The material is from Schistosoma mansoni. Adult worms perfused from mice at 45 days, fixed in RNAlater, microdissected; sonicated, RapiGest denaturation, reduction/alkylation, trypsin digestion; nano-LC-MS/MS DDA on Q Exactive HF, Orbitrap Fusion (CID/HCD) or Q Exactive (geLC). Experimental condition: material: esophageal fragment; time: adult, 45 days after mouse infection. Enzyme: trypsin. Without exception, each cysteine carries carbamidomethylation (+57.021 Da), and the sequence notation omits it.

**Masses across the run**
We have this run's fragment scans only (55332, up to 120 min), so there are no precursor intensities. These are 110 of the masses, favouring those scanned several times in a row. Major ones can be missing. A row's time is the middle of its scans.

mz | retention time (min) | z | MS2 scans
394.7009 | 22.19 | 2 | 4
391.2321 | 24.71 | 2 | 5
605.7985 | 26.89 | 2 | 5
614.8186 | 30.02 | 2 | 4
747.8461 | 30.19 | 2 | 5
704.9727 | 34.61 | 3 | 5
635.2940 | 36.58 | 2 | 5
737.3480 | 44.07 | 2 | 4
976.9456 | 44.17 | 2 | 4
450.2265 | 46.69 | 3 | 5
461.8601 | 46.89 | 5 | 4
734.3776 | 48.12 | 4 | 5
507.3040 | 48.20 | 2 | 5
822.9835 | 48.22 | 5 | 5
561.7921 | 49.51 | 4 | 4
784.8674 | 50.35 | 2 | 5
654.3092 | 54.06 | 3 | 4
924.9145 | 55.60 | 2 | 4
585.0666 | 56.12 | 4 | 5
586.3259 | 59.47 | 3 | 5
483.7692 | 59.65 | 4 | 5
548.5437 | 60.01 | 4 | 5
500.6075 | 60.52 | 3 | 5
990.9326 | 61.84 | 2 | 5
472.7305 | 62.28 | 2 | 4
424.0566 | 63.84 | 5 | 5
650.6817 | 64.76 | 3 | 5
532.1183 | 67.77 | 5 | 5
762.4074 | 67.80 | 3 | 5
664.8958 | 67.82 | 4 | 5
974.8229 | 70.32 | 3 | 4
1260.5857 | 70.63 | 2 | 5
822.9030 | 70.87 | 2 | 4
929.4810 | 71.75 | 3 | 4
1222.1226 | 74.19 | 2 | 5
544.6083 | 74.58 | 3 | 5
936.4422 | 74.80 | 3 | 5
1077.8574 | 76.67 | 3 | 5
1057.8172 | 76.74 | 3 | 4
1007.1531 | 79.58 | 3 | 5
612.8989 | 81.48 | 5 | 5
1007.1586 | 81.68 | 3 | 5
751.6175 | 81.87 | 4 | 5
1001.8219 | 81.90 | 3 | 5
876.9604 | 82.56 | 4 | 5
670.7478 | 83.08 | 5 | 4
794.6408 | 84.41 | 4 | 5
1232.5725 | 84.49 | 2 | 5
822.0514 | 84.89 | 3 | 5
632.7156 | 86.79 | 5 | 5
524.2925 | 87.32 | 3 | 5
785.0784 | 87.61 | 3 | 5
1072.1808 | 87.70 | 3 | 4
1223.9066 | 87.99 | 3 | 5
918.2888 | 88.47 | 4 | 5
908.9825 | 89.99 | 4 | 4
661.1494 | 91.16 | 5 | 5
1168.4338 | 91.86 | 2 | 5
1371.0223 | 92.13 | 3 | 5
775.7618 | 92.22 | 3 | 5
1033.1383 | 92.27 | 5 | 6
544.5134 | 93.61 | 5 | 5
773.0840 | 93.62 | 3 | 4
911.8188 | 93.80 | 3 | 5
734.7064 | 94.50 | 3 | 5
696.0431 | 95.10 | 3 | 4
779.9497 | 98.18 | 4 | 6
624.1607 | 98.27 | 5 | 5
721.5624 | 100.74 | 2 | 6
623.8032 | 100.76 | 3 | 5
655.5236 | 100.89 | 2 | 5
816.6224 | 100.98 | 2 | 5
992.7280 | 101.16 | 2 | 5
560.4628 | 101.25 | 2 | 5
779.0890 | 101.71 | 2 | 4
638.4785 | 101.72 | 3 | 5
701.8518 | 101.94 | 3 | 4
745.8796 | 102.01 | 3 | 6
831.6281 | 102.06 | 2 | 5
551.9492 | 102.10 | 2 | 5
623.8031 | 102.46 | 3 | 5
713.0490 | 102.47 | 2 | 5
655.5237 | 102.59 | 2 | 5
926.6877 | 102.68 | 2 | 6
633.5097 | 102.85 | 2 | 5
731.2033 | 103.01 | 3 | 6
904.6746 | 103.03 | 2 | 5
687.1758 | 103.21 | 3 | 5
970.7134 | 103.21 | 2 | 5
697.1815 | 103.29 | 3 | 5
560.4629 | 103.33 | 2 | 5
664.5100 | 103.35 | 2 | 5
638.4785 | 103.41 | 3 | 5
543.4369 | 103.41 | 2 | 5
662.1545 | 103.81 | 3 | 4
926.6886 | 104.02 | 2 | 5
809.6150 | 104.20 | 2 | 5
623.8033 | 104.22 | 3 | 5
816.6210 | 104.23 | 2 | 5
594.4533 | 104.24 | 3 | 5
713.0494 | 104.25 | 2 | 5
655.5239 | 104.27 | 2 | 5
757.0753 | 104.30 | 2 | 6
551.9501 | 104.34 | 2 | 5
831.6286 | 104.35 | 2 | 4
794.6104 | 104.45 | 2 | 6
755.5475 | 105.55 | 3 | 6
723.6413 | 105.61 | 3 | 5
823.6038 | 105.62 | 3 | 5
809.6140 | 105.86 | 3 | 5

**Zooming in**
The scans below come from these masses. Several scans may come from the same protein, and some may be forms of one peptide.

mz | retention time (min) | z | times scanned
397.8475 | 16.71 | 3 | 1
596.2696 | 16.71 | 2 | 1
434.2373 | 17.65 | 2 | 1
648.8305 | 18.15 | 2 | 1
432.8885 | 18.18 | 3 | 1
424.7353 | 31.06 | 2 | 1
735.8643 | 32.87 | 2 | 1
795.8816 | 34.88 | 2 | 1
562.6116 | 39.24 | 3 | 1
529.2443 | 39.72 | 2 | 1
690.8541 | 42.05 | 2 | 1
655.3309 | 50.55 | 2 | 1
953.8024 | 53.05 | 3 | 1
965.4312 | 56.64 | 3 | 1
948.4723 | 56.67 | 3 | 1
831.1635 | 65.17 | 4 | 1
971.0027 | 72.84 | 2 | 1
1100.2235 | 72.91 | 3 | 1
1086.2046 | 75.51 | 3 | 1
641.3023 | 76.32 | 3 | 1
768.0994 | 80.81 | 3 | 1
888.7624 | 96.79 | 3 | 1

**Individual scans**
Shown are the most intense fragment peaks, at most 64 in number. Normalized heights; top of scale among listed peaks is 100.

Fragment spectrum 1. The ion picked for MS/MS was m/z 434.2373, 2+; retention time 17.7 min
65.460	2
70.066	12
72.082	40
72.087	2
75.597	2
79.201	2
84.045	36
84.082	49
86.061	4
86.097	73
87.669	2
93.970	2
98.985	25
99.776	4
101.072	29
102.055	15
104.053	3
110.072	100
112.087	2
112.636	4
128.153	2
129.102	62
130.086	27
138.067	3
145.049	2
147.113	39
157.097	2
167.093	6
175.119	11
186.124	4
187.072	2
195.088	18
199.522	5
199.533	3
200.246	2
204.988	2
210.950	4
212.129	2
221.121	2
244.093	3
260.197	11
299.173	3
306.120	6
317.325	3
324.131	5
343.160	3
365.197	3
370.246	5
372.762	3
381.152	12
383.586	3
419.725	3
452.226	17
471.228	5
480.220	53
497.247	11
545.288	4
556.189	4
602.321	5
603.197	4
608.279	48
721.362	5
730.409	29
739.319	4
Assignments:
- V immonium, 72.08
- E-H2O immonium, 84.05
- K-NH3 immonium, 84.08
- L/I immonium, 86.10
- Q immonium, 101.07
- E immonium, 102.06
- H immonium, 110.07
- y1-H2O, 129.10
- y1-NH3, 130.09
- y1, 147.11
- GV internal, 157.10
- a2, 167.09
- GE internal, 187.07
- b2, 195.09
- GEG internal, 244.09
- y2, 260.20
- b3-H2O, 306.12
- b3, 324.13
- GEGV internal, 343.16
- y3-H2O, 370.25
- b4, 381.15
- a5, 452.23
- b5, 480.22
- b6, 608.28
- b7, 721.36
- y7, 730.41
Call: HGEGVQIK
ID confidence: 0.99
Not ruled out: -
Source protein: Putative junctophilin (G4VRF7)

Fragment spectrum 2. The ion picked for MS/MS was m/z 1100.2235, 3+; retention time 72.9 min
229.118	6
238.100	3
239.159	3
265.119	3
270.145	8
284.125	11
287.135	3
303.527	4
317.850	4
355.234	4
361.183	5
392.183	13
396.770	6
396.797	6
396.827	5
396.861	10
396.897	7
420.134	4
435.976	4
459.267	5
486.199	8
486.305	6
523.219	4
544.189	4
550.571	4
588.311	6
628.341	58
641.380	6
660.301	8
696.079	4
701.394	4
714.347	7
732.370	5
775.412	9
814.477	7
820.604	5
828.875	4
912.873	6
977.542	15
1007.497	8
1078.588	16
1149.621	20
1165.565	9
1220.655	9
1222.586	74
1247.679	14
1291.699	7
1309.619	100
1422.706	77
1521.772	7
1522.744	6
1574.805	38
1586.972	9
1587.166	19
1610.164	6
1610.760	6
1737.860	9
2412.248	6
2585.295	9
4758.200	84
Assignments:
- b3-H2O, 270.15
- y4, 459.27
- y5, 588.31
- y6, 701.39
- y7, 814.48
- y8, 977.54
- y9, 1078.59
- y10, 1149.62
- y11, 1220.66
- y12, 1291.70
- y15, 1574.81
- b15, 1610.76
Call: LSSIIDDQTVHSAENLPADAAATYIIENGIR via the M+1 peak
ID confidence: 0.85
Not ruled out: -
Source protein: Putative junctophilin (G4VRF7)

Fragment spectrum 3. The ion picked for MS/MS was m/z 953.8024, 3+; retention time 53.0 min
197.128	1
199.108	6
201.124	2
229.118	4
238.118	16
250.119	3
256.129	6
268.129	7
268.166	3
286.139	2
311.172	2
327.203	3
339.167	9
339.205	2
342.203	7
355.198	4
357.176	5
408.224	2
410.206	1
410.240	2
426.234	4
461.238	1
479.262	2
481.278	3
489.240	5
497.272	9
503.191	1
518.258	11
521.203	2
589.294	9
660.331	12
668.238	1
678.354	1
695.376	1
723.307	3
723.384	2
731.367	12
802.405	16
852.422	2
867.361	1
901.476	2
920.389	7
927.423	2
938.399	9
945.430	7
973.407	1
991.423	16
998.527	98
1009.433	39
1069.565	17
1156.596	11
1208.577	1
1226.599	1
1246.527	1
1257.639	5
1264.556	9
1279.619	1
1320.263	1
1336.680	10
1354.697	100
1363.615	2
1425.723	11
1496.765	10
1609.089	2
Assignments:
- PV internal, 197.13
- PT internal, 199.11
- a2, 201.12
- b2, 229.12
- APS-H2O internal, 238.12
- APS internal, 256.13
- PTS-H2O internal, 268.13
- APV internal, 268.17
- PTS internal, 286.14
- VAAP internal, 339.21
- b3, 342.20
- PSAV internal, 355.20
- APTS internal, 357.18
- PVAAA internal, 410.24
- PSAVA internal, 426.23
- y5, 461.24
- PVAAAA internal, 481.28
- b4, 489.24
- PSAVAA internal, 497.27
- y6, 518.26
- y7, 589.29
- y8, 660.33
- b6, 723.31
- y9, 731.37
- y10, 802.41
- b8, 867.36
- y11, 901.48
- b9-H2O, 920.39
- b9, 938.40
- b10-CH4SO, 945.43
- b10-H2O, 991.42
- y12, 998.53
- b10, 1009.43
- y13, 1069.57
- y14, 1156.60
- y15, 1257.64
- b13, 1264.56
- y16-H2O, 1336.68
- y16, 1354.70
- b14, 1363.62
- y17, 1425.72
- y18, 1496.77
Call: DLLM[+15.9949]SM[+15.9949]GSAAPSAVAAPTSAPVAAAAGGGAEK
ID confidence: 0.99
Not ruled out: -
Source protein: Large ribosomal subunit protein P1 (G4VJS1)

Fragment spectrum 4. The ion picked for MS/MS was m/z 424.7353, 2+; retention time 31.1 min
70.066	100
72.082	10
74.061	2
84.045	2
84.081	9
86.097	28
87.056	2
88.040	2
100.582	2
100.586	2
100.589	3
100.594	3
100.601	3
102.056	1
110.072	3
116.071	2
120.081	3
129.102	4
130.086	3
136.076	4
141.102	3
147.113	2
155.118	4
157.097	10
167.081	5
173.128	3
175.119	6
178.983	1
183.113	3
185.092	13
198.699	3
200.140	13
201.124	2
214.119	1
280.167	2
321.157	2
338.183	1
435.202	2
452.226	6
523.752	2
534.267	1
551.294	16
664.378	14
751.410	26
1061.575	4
Assignments:
- P immonium, 70.07
- V immonium, 72.08
- L/I immonium, 86.10
- N immonium, 87.06
- Y immonium, 136.08
- a2, 157.10
- b2-H2O, 167.08
- SI-CO internal, 173.13
- y1, 175.12
- SI-H2O internal, 183.11
- b2, 185.09
- SI internal, 201.12
- VN internal, 214.12
- b3-H2O, 280.17
- y2-NH3, 321.16
- y2, 338.18
- y3-NH3, 435.20
- y3, 452.23
- y4-NH3, 534.27
- y4, 551.29
- y5, 664.38
- y6, 751.41
Call: PSIVNYR
ID confidence: 0.99
Not ruled out: -
Source protein: MFS domain-containing protein (A0A5K4F2H1)

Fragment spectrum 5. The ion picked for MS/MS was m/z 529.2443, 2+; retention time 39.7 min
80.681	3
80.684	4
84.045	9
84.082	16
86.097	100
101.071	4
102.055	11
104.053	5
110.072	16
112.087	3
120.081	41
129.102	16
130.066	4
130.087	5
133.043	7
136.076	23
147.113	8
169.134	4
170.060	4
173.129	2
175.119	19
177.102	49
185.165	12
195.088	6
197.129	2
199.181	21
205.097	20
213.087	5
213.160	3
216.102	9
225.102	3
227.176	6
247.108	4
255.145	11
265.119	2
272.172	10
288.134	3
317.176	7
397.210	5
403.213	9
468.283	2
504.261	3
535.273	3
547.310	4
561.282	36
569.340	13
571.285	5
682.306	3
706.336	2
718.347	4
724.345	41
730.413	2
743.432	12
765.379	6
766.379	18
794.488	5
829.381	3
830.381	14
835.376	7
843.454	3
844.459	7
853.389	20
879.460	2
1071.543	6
Assignments:
- E-H2O immonium, 84.05
- E immonium, 102.06
- M immonium, 104.05
- R-NH3 immonium, 112.09
- F immonium, 120.08
- Y immonium, 136.08
- y1, 175.12
- a2, 177.10
- b2, 205.10
- y2-NH3, 255.15
- y2, 272.17
- y3, 403.21
- y4, 504.26
- y5, 561.28
- y6-H2O, 706.34
- y6, 724.35
- y7-H2O, 835.38
- y7, 853.39
Call: GFEYGTMPR
ID confidence: 0.99
Not ruled out: -
Source protein: Putative junctophilin (G4VRF7)

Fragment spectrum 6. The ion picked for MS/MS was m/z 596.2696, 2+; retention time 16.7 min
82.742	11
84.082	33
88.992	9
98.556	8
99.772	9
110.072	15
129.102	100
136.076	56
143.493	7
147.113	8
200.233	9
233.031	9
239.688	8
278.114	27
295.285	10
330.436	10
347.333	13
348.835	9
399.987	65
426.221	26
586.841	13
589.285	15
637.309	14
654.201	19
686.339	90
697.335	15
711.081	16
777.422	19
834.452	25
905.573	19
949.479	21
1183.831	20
Assignments:
- H immonium, 110.07
- Y immonium, 136.08
- b2, 278.11
- y3, 426.22
- y4, 589.29
- y5, 686.34
Call: YNNNPYHNR
ID confidence: 0.99
Not ruled out: -
Source protein: Phosphodiesterase (A0AA82MPR5)

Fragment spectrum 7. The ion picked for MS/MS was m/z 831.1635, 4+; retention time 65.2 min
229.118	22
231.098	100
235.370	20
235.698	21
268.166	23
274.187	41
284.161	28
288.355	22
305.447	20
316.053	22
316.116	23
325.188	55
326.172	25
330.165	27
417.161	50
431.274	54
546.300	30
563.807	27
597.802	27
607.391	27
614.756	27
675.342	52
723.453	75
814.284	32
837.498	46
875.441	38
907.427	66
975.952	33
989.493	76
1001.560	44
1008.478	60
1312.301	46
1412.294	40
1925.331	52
Assignments: nothing assigned
Call: no reliable match

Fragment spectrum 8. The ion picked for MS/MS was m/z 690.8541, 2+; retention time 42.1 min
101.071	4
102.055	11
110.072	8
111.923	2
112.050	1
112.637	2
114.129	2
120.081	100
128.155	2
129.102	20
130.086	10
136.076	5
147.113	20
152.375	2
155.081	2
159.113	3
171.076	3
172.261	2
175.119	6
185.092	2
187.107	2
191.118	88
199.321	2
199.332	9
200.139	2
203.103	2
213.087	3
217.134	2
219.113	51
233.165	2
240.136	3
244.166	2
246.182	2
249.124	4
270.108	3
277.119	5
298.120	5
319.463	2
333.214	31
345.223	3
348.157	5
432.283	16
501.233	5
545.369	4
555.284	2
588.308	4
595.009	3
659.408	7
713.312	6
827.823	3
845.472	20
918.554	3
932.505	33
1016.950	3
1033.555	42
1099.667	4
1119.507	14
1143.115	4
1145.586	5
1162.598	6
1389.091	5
Assignments:
- E immonium, 102.06
- F immonium, 120.08
- y1-H2O, 129.10
- y1-NH3, 130.09
- y1, 147.11
- VS-CO internal, 159.11
- VS internal, 187.11
- a2, 191.12
- b2, 219.11
- y2, 246.18
- FE-CO internal, 249.12
- FE internal, 277.12
- y3, 333.21
- b3, 348.16
- y4, 432.28
- y5, 545.37
- y6, 659.41
- y8, 845.47
- y9, 932.51
- y10, 1033.56
- y11, 1162.60
Call: AFETSGENIVSVK
ID confidence: 0.99
Not ruled out: -
Source protein: tRNA selenocysteine-associated protein 1 (G4VNR3)

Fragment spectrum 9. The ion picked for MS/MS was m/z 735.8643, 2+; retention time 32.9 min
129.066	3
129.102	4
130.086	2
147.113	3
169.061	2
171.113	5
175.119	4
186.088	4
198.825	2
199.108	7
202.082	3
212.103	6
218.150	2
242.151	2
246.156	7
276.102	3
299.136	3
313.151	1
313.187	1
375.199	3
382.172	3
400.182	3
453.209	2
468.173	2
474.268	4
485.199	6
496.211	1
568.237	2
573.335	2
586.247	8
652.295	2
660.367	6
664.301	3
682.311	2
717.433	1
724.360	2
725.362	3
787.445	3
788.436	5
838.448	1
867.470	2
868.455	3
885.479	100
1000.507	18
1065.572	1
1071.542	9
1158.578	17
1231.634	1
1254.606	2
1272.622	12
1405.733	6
Assignments:
- a2, 171.11
- y1, 175.12
- b2, 199.11
- NS internal, 202.08
- PN internal, 212.10
- y2, 246.16
- PNS internal, 299.14
- b3, 313.15
- y3, 375.20
- b4-H2O, 382.17
- b4, 400.18
- b5-H2O, 453.21
- y4, 474.27
- PNSAD internal, 485.20
- b6-H2O, 568.24
- y5, 573.34
- b6, 586.25
- y6, 660.37
- y8-H2O, 867.47
- y8-NH3, 868.46
- y8, 885.48
- y9, 1000.51
- y10, 1071.54
- y11, 1158.58
- y12-H2O, 1254.61
- y12, 1272.62
Call: TPNSADPQSVVEAR
ID confidence: 0.99
Not ruled out: -
Source protein: Lysosomal Pro-Xaa carboxypeptidase (S28 family) (G4VF49)

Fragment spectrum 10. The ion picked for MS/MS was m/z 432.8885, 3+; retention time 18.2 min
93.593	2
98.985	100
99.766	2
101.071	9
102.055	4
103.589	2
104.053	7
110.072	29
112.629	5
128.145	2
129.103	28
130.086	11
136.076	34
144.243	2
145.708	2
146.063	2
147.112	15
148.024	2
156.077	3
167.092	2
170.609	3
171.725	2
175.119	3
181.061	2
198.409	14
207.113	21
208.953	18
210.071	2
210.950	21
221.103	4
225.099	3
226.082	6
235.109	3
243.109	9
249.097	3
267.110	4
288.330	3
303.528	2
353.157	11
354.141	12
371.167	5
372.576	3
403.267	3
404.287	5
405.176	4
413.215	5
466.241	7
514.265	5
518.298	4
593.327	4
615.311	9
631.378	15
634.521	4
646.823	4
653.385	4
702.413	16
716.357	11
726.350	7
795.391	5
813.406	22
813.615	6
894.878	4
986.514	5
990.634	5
Assignments:
- a1, 101.07
- E immonium, 102.06
- H immonium, 110.07
- y1-H2O, 129.10
- y1-NH3, 130.09
- y1, 147.11
- y3²⁺, 207.11
- b2-H2O, 225.10
- b2-NH3, 226.08
- b2, 243.11
- b3-H2O, 353.16
- b3-NH3, 354.14
- b3, 371.17
- y3, 413.22
- b4-H2O, 466.24
- y4, 514.27
- y5, 615.31
- y6, 716.36
- y7-H2O, 795.39
- y7, 813.41
Call: QNQIPTTTHEK
ID confidence: 0.99
Not ruled out: -
Source protein: Thioredoxin domain-containing protein 9 (A0A3Q0KDS7)

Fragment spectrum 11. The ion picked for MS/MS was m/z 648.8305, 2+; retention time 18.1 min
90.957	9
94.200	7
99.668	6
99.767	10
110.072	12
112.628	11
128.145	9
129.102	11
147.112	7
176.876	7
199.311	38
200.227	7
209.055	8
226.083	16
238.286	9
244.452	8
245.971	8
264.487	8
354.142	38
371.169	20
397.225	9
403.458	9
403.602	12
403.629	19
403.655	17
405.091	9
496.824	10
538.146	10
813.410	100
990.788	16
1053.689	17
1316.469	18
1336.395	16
The same neutral mass as scan 10, in a different charge state and at about the same time. The peaks in common include that scan's b3, y1 and y7.
Assignments:
- H immonium, 110.07
- y1-H2O, 129.10
- y1, 147.11
- b2-NH3, 226.08
- b3-NH3, 354.14
- b3, 371.17
- y7, 813.41
Call: QNQIPTTTHEK
ID confidence: 0.90
Not ruled out: -
Source protein: Thioredoxin domain-containing protein 9 (A0A3Q0KDS7)

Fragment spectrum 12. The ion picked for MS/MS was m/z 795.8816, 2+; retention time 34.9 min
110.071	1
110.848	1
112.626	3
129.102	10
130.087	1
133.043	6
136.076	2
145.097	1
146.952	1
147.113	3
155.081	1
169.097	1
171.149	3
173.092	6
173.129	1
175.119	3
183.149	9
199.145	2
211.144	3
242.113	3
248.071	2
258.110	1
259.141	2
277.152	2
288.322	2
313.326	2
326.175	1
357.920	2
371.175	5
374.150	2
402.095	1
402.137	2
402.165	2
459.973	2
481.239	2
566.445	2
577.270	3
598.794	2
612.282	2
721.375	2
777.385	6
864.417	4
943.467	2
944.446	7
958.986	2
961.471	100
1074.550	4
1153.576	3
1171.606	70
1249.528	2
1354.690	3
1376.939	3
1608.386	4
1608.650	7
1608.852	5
Assignments:
- C(cam) immonium, 133.04
- a2, 145.10
- b2-H2O, 155.08
- b2, 173.09
- y1, 175.12
- PL-CO internal, 183.15
- PL internal, 211.14
- b3-H2O, 242.11
- SC internal, 248.07
- CPL internal, 371.18
- y9²⁺, 481.24
- y5, 577.27
- b6-H2O, 612.28
- y7, 777.39
- y8, 864.42
- y9-H2O, 943.47
- y9-NH3, 944.45
- y9, 961.47
- y10, 1074.55
- y11, 1171.61
Call: ATSCPLPSSLSNNSR
ID confidence: 0.99
Not ruled out: -
Source protein: Putative junctophilin (G4VRF7)

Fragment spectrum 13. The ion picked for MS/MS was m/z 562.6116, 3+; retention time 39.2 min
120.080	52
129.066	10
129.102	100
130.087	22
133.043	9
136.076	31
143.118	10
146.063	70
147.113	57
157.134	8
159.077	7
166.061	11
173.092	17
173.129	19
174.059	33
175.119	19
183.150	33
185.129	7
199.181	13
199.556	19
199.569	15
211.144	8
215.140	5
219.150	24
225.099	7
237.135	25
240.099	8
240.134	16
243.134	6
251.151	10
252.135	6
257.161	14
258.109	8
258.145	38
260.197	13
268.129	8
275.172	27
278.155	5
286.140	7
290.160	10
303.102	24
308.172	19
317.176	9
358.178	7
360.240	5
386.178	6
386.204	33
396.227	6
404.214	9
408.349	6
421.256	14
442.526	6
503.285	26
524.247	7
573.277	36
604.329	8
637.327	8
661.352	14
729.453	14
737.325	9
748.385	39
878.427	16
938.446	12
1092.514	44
Assignments:
- y1-H2O, 129.10
- y1-NH3, 130.09
- a1, 146.06
- y1, 147.11
- b1, 174.06
- y2-H2O, 257.16
- y2-NH3, 258.15
- y2, 275.17
- AVH internal, 308.17
- b3, 358.18
- y3-H2O, 386.20
- y3, 404.21
- LAVH internal, 421.26
- y4, 503.29
- y5, 604.33
- y6, 661.35
- y7, 748.39
- b8, 938.45
- y10, 1092.51
Call: [+42.0106]-MLAVHSEQSGTVEQK
ID confidence: 0.99
Not ruled out: -
Source protein: N-terminal methionine N(alpha)-acetyltransferase NatE (G4V884)

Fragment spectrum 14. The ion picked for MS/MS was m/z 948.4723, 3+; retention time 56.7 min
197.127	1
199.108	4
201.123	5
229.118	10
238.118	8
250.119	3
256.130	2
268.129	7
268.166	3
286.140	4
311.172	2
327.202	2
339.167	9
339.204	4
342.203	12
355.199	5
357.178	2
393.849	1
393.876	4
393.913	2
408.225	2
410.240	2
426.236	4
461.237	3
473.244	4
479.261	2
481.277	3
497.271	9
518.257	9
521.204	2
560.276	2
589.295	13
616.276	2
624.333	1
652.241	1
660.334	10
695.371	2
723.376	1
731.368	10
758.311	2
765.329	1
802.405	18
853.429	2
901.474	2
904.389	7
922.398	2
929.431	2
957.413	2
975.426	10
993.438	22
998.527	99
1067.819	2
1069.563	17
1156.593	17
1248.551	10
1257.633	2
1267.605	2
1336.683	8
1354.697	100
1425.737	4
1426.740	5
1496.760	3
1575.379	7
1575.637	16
Against scan 3, this peptide measures about 15.99 Da lighter. Shared peaks include scan 3's y11, y12, y13, y14, y15, y16, y17 and y18. Shifted by that mass: scan 3's b4 to 473.24, b9 to 922.40, b10 to 993.44, b13 to 1248.55.
Assignments:
- PV internal, 197.13
- PT internal, 199.11
- a2, 201.12
- b2, 229.12
- APS-H2O internal, 238.12
- APS internal, 256.13
- PTS-H2O internal, 268.13
- APV internal, 268.17
- PTS internal, 286.14
- VAAP internal, 339.20
- b3, 342.20
- PSAV internal, 355.20
- APTS internal, 357.18
- PVAAA internal, 410.24
- PSAVA internal, 426.24
- y5, 461.24
- b4, 473.24
- PVAAAA internal, 481.28
- PSAVAA internal, 497.27
- y6, 518.26
- b5, 560.28
- y7, 589.30
- y8, 660.33
- y9, 731.37
- y10, 802.41
- y11, 901.47
- b9-H2O, 904.39
- b9, 922.40
- b10-H2O, 975.43
- b10, 993.44
- y12, 998.53
- y13, 1069.56
- y14, 1156.59
- b13, 1248.55
- y15, 1257.63
- y16-H2O, 1336.68
- y16, 1354.70
- y17, 1425.74
- y17 M+1, 1426.74
- y18, 1496.76
Call: DLLMSM[+15.9949]GSAAPSAVAAPTSAPVAAAAGGGAEK
ID confidence: 0.99
Not ruled out: -
Source protein: Large ribosomal subunit protein P1 (G4VJS1)

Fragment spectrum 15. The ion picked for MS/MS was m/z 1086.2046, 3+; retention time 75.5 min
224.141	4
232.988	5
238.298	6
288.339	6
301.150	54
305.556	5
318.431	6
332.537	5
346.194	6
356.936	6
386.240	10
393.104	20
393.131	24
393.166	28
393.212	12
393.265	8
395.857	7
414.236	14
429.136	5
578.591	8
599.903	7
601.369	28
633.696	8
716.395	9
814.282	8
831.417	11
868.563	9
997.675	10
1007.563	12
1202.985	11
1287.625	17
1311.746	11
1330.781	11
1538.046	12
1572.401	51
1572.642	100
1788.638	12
Assignments:
- b3, 301.15
- a4, 386.24
- b4, 414.24
- y5, 601.37
- y6, 716.40
- y7, 831.42
- y11, 1287.63
Call: TAQILEDTLDEQINRLDNLNDDDLEAIR via the M+1 peak
ID confidence: 0.55
Not ruled out: -
Source protein: Thioredoxin domain-containing protein 9 (A0A3Q0KDS7), if the peptide is right

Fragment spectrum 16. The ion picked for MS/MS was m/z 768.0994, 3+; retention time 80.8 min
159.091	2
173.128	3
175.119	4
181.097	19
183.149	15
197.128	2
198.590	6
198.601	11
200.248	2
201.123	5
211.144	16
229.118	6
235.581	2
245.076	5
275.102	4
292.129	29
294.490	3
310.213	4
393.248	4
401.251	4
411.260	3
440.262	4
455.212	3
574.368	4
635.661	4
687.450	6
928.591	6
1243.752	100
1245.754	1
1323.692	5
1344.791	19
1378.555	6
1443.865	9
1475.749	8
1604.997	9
Assignments:
- VT-CO internal, 173.13
- PI-CO internal, 183.15
- VT internal, 201.12
- PI internal, 211.14
- ID internal, 229.12
- DE internal, 245.08
- b2-NH3, 275.10
- b2, 292.13
- PIV internal, 310.21
- PIVT internal, 411.26
- IDEP internal, 455.21
- y5, 574.37
- y6, 687.45
- y8, 928.59
- y11, 1243.75
- y12, 1344.79
- y13, 1443.87
Call: YQIDEPIVTPFAQILASLRK
ID confidence: 0.90
Not ruled out: -
Source protein: Phosphodiesterase (A0AA82MPR5)

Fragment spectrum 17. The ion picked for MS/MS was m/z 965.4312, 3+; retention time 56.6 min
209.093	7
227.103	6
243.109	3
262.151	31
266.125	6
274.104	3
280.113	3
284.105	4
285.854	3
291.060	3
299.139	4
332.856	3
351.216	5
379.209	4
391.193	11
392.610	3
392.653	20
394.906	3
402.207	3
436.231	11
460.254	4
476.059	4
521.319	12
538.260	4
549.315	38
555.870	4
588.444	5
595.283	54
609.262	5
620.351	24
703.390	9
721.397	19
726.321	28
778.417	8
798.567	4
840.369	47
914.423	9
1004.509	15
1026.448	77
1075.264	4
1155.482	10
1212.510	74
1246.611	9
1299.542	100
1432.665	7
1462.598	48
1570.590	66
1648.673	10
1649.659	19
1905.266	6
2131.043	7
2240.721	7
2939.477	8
Assignments:
- PE-H2O internal, 209.09
- PE internal, 227.10
- NQ internal, 243.11
- y2, 262.15
- b3, 266.13
- SGE internal, 274.10
- a4, 351.22
- b4, 379.21
- y3, 391.19
- b5, 436.23
- a6, 521.32
- y4, 538.26
- b6, 549.32
- y5, 595.28
- b7, 620.35
- b8-H2O, 703.39
- b8, 721.40
- y6, 726.32
- b9, 778.42
- y7, 840.37
- b11, 1004.51
- y8, 1026.45
- y9, 1155.48
- y10, 1212.51
- b13, 1246.61
- y11, 1299.54
- b15, 1432.67
- y12, 1462.60
- y14, 1648.67
Call: AHGLGIATGPENQGEYSGEWNMGFESR
ID confidence: 0.99
Not ruled out: -
Source protein: Putative junctophilin (G4VRF7)

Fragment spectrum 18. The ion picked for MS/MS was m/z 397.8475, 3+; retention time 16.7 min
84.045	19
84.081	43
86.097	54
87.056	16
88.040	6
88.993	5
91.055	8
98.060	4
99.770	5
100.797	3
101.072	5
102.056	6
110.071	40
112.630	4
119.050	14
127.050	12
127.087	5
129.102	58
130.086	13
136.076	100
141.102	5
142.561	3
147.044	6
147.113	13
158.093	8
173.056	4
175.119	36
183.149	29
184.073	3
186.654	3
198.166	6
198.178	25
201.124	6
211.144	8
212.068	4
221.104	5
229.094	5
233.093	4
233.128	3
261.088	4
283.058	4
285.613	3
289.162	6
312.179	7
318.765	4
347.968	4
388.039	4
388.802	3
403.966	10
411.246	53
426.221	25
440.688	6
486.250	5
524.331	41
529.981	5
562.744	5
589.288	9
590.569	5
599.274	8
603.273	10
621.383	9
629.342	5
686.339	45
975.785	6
Same neutral mass as scan 6, at another charge and at about the same time. The peaks in common include scan 6's y3, y4 and y5.
Assignments:
- N immonium, 87.06
- H immonium, 110.07
- Y immonium, 136.08
- y1-NH3, 158.09
- y1, 175.12
- b2-NH3, 261.09
- y2, 289.16
- y3, 426.22
- y4, 589.29
- y5, 686.34
Call: YNNNPYHNR
ID confidence: 0.99
Not ruled out: -
Source protein: Phosphodiesterase (A0AA82MPR5)

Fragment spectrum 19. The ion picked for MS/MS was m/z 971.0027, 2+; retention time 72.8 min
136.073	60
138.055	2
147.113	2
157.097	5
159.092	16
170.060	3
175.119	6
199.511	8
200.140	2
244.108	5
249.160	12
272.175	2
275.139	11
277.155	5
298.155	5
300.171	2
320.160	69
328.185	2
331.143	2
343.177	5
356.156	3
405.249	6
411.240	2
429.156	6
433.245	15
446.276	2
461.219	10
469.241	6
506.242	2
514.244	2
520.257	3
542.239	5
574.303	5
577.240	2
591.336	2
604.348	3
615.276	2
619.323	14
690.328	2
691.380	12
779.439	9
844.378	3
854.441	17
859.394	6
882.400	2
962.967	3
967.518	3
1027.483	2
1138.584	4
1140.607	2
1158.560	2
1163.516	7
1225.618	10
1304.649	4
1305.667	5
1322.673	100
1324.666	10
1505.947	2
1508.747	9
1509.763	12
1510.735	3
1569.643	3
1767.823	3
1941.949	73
Assignments:
- Y immonium, 136.07
- y1, 147.11
- b2, 157.10
- W immonium, 159.09
- YI-CO internal, 249.16
- IW-CO internal, 272.18
- YI internal, 277.16
- IW internal, 300.17
- b3, 320.16
- PSGN internal, 356.16
- a4, 405.25
- b4, 433.25
- y3, 446.28
- PSGNI internal, 469.24
- y5, 604.35
- b5, 619.32
- y6, 691.38
- y7, 854.44
- y8, 967.52
- y10, 1138.58
- y11, 1225.62
- y12-H2O, 1304.65
- y12, 1322.67
- y13, 1508.75
Call: GVYIWPSGNIYSGTWLK
ID confidence: 0.99
Not ruled out: -
Source protein: Putative junctophilin (G4VRF7)

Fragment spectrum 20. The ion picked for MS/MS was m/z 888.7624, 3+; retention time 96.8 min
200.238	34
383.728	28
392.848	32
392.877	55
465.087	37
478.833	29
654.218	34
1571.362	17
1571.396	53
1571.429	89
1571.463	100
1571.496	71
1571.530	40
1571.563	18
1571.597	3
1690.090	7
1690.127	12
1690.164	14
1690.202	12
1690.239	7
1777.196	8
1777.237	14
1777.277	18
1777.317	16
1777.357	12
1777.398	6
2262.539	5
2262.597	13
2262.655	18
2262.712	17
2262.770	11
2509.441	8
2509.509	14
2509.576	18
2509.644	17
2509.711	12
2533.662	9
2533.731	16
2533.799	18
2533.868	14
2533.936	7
Assignments: nothing assigned
Call: no reliable match

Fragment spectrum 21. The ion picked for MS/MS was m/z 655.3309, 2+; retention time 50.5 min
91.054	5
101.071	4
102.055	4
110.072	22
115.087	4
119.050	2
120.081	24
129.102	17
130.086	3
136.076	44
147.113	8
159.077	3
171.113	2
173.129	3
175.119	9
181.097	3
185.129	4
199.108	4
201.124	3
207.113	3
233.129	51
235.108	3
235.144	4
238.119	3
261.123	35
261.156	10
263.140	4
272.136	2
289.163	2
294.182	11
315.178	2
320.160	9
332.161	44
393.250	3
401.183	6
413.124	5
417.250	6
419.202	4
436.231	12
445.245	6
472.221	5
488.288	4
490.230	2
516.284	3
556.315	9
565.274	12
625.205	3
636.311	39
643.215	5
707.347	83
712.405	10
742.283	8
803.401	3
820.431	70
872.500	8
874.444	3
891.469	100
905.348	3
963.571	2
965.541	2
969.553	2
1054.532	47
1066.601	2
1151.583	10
Assignments:
- E immonium, 102.06
- F immonium, 120.08
- Y immonium, 136.08
- b2, 159.08
- y1, 175.12
- AL internal, 185.13
- YA-CO internal, 207.11
- PY-CO internal, 233.13
- YA internal, 235.11
- b3-H2O, 238.12
- PY internal, 261.12
- y2-NH3, 272.14
- y2, 289.16
- APY internal, 332.16
- b4-H2O, 401.18
- y3-NH3, 419.20
- y3, 436.23
- PYAL internal, 445.25
- b5-H2O, 472.22
- b5, 490.23
- PYALA internal, 516.28
- y4, 565.27
- y5, 636.31
- y6, 707.35
- y7-NH3, 803.40
- y7, 820.43
- y8, 891.47
- y9, 1054.53
- y10, 1151.58
Call: SAPYALAAEFNR
ID confidence: 0.99
Not ruled out: -
Source protein: Putative junctophilin (G4VRF7)
Further peaks fit a co-eluting peptide: DCHTEVYCGTHQYPGVGVYVFK [z=4] - y1 147.11, y2 294.18, y3 393.25, b3 413.12, y4 556.32, b5 643.22, y6 712.41, b6 742.28, b7 905.35, y9 965.54

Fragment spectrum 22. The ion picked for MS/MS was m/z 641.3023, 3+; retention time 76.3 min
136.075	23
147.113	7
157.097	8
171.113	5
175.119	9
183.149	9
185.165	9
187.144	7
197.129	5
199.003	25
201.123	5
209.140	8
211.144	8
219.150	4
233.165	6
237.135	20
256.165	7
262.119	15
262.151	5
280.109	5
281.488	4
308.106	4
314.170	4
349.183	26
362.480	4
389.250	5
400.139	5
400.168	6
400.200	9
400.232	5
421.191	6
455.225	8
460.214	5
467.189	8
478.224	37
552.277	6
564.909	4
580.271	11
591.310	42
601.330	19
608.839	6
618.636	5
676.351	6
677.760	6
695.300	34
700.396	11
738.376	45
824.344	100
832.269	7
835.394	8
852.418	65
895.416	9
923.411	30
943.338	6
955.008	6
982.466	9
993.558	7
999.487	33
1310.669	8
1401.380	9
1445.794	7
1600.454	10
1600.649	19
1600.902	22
Assignments:
- y1, 175.12
- a2, 209.14
- b2, 237.14
- FN internal, 262.12
- y2, 262.15
- y3, 349.18
- y4-H2O, 460.21
- b4, 467.19
- y4, 478.22
- a5, 552.28
- b5, 580.27
- y5, 591.31
- b6, 695.30
- y6, 738.38
- b7, 824.34
- y7-NH3, 835.39
- y7, 852.42
- a8, 895.42
- b8, 923.41
- y8-NH3, 982.47
- y8, 999.49
Call: HVDDLDEVFNFLESSR
ID confidence: 0.99
Not ruled out: -
Source protein: tRNA selenocysteine-associated protein 1 (G4VNR3)

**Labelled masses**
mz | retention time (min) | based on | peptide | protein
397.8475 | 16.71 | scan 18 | YNNNPYHNR | Phosphodiesterase (A0AA82MPR5)
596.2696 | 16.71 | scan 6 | YNNNPYHNR | Phosphodiesterase (A0AA82MPR5)
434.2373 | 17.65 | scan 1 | HGEGVQIK | Putative junctophilin (G4VRF7)
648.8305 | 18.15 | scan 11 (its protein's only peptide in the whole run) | QNQIPTTTHEK | Thioredoxin domain-containing protein 9 (A0A3Q0KDS7) (rests on one peptide)
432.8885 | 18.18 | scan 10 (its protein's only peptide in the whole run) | QNQIPTTTHEK | Thioredoxin domain-containing protein 9 (A0A3Q0KDS7) (rests on one peptide)
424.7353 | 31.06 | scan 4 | PSIVNYR | MFS domain-containing protein (A0A5K4F2H1)
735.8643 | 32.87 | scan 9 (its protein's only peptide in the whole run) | TPNSADPQSVVEAR | Lysosomal Pro-Xaa carboxypeptidase (S28 family) (G4VF49) (rests on one peptide)
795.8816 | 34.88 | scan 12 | ATSCPLPSSLSNNSR | Putative junctophilin (G4VRF7)
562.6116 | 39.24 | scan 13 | [+42.0106]-MLAVHSEQSGTVEQK | N-terminal methionine N(alpha)-acetyltransferase NatE (G4V884)
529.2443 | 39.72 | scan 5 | GFEYGTMPR | Putative junctophilin (G4VRF7)
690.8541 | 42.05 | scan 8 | AFETSGENIVSVK | tRNA selenocysteine-associated protein 1 (G4VNR3)
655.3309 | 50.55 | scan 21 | SAPYALAAEFNR | Putative junctophilin (G4VRF7)
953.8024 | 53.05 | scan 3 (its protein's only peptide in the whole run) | DLLM[+15.9949]SM[+15.9949]GSAAPSAVAAPTSAPVAAAAGGGAEK | Large ribosomal subunit protein P1 (G4VJS1) (rests on one peptide)
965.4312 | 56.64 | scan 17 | AHGLGIATGPENQGEYSGEWNMGFESR | Putative junctophilin (G4VRF7)
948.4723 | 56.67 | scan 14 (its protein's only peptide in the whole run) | DLLMSM[+15.9949]GSAAPSAVAAPTSAPVAAAAGGGAEK | Large ribosomal subunit protein P1 (G4VJS1) (rests on one peptide)
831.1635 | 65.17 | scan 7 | no label | -
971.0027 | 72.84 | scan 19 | GVYIWPSGNIYSGTWLK | Putative junctophilin (G4VRF7)
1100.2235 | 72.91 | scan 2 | LSSIIDDQTVHSAENLPADAAATYIIENGIR via the M+1 peak | Putative junctophilin (G4VRF7)
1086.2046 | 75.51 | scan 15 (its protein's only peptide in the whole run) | TAQILEDTLDEQINRLDNLNDDDLEAIR via the M+1 peak (uncertain) | Thioredoxin domain-containing protein 9 (A0A3Q0KDS7), if the peptide is right (rests on one peptide)
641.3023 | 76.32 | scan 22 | HVDDLDEVFNFLESSR | tRNA selenocysteine-associated protein 1 (G4VNR3)
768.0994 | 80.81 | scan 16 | YQIDEPIVTPFAQILASLRK | Phosphodiesterase (A0AA82MPR5)
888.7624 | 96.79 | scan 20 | no label | -

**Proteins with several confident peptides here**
- Scans 1, 2, 5, 12, 17, 19 and 21: 7 peptides of Putative junctophilin (G4VRF7). These scans cover residues 28-71, 75-82, 151-162, 217-231, 696-704 and 856-886 of its 1136 residues.
- Scans 6, 16 and 18: 2 peptides of Phosphodiesterase (A0AA82MPR5). These scans cover residues 99-118 and 503-511 of its 772 residues.
- Scans 8 and 22: 2 peptides of tRNA selenocysteine-associated protein 1 (G4VNR3). These scans cover residues 25-37 and 317-332 of its 348 residues.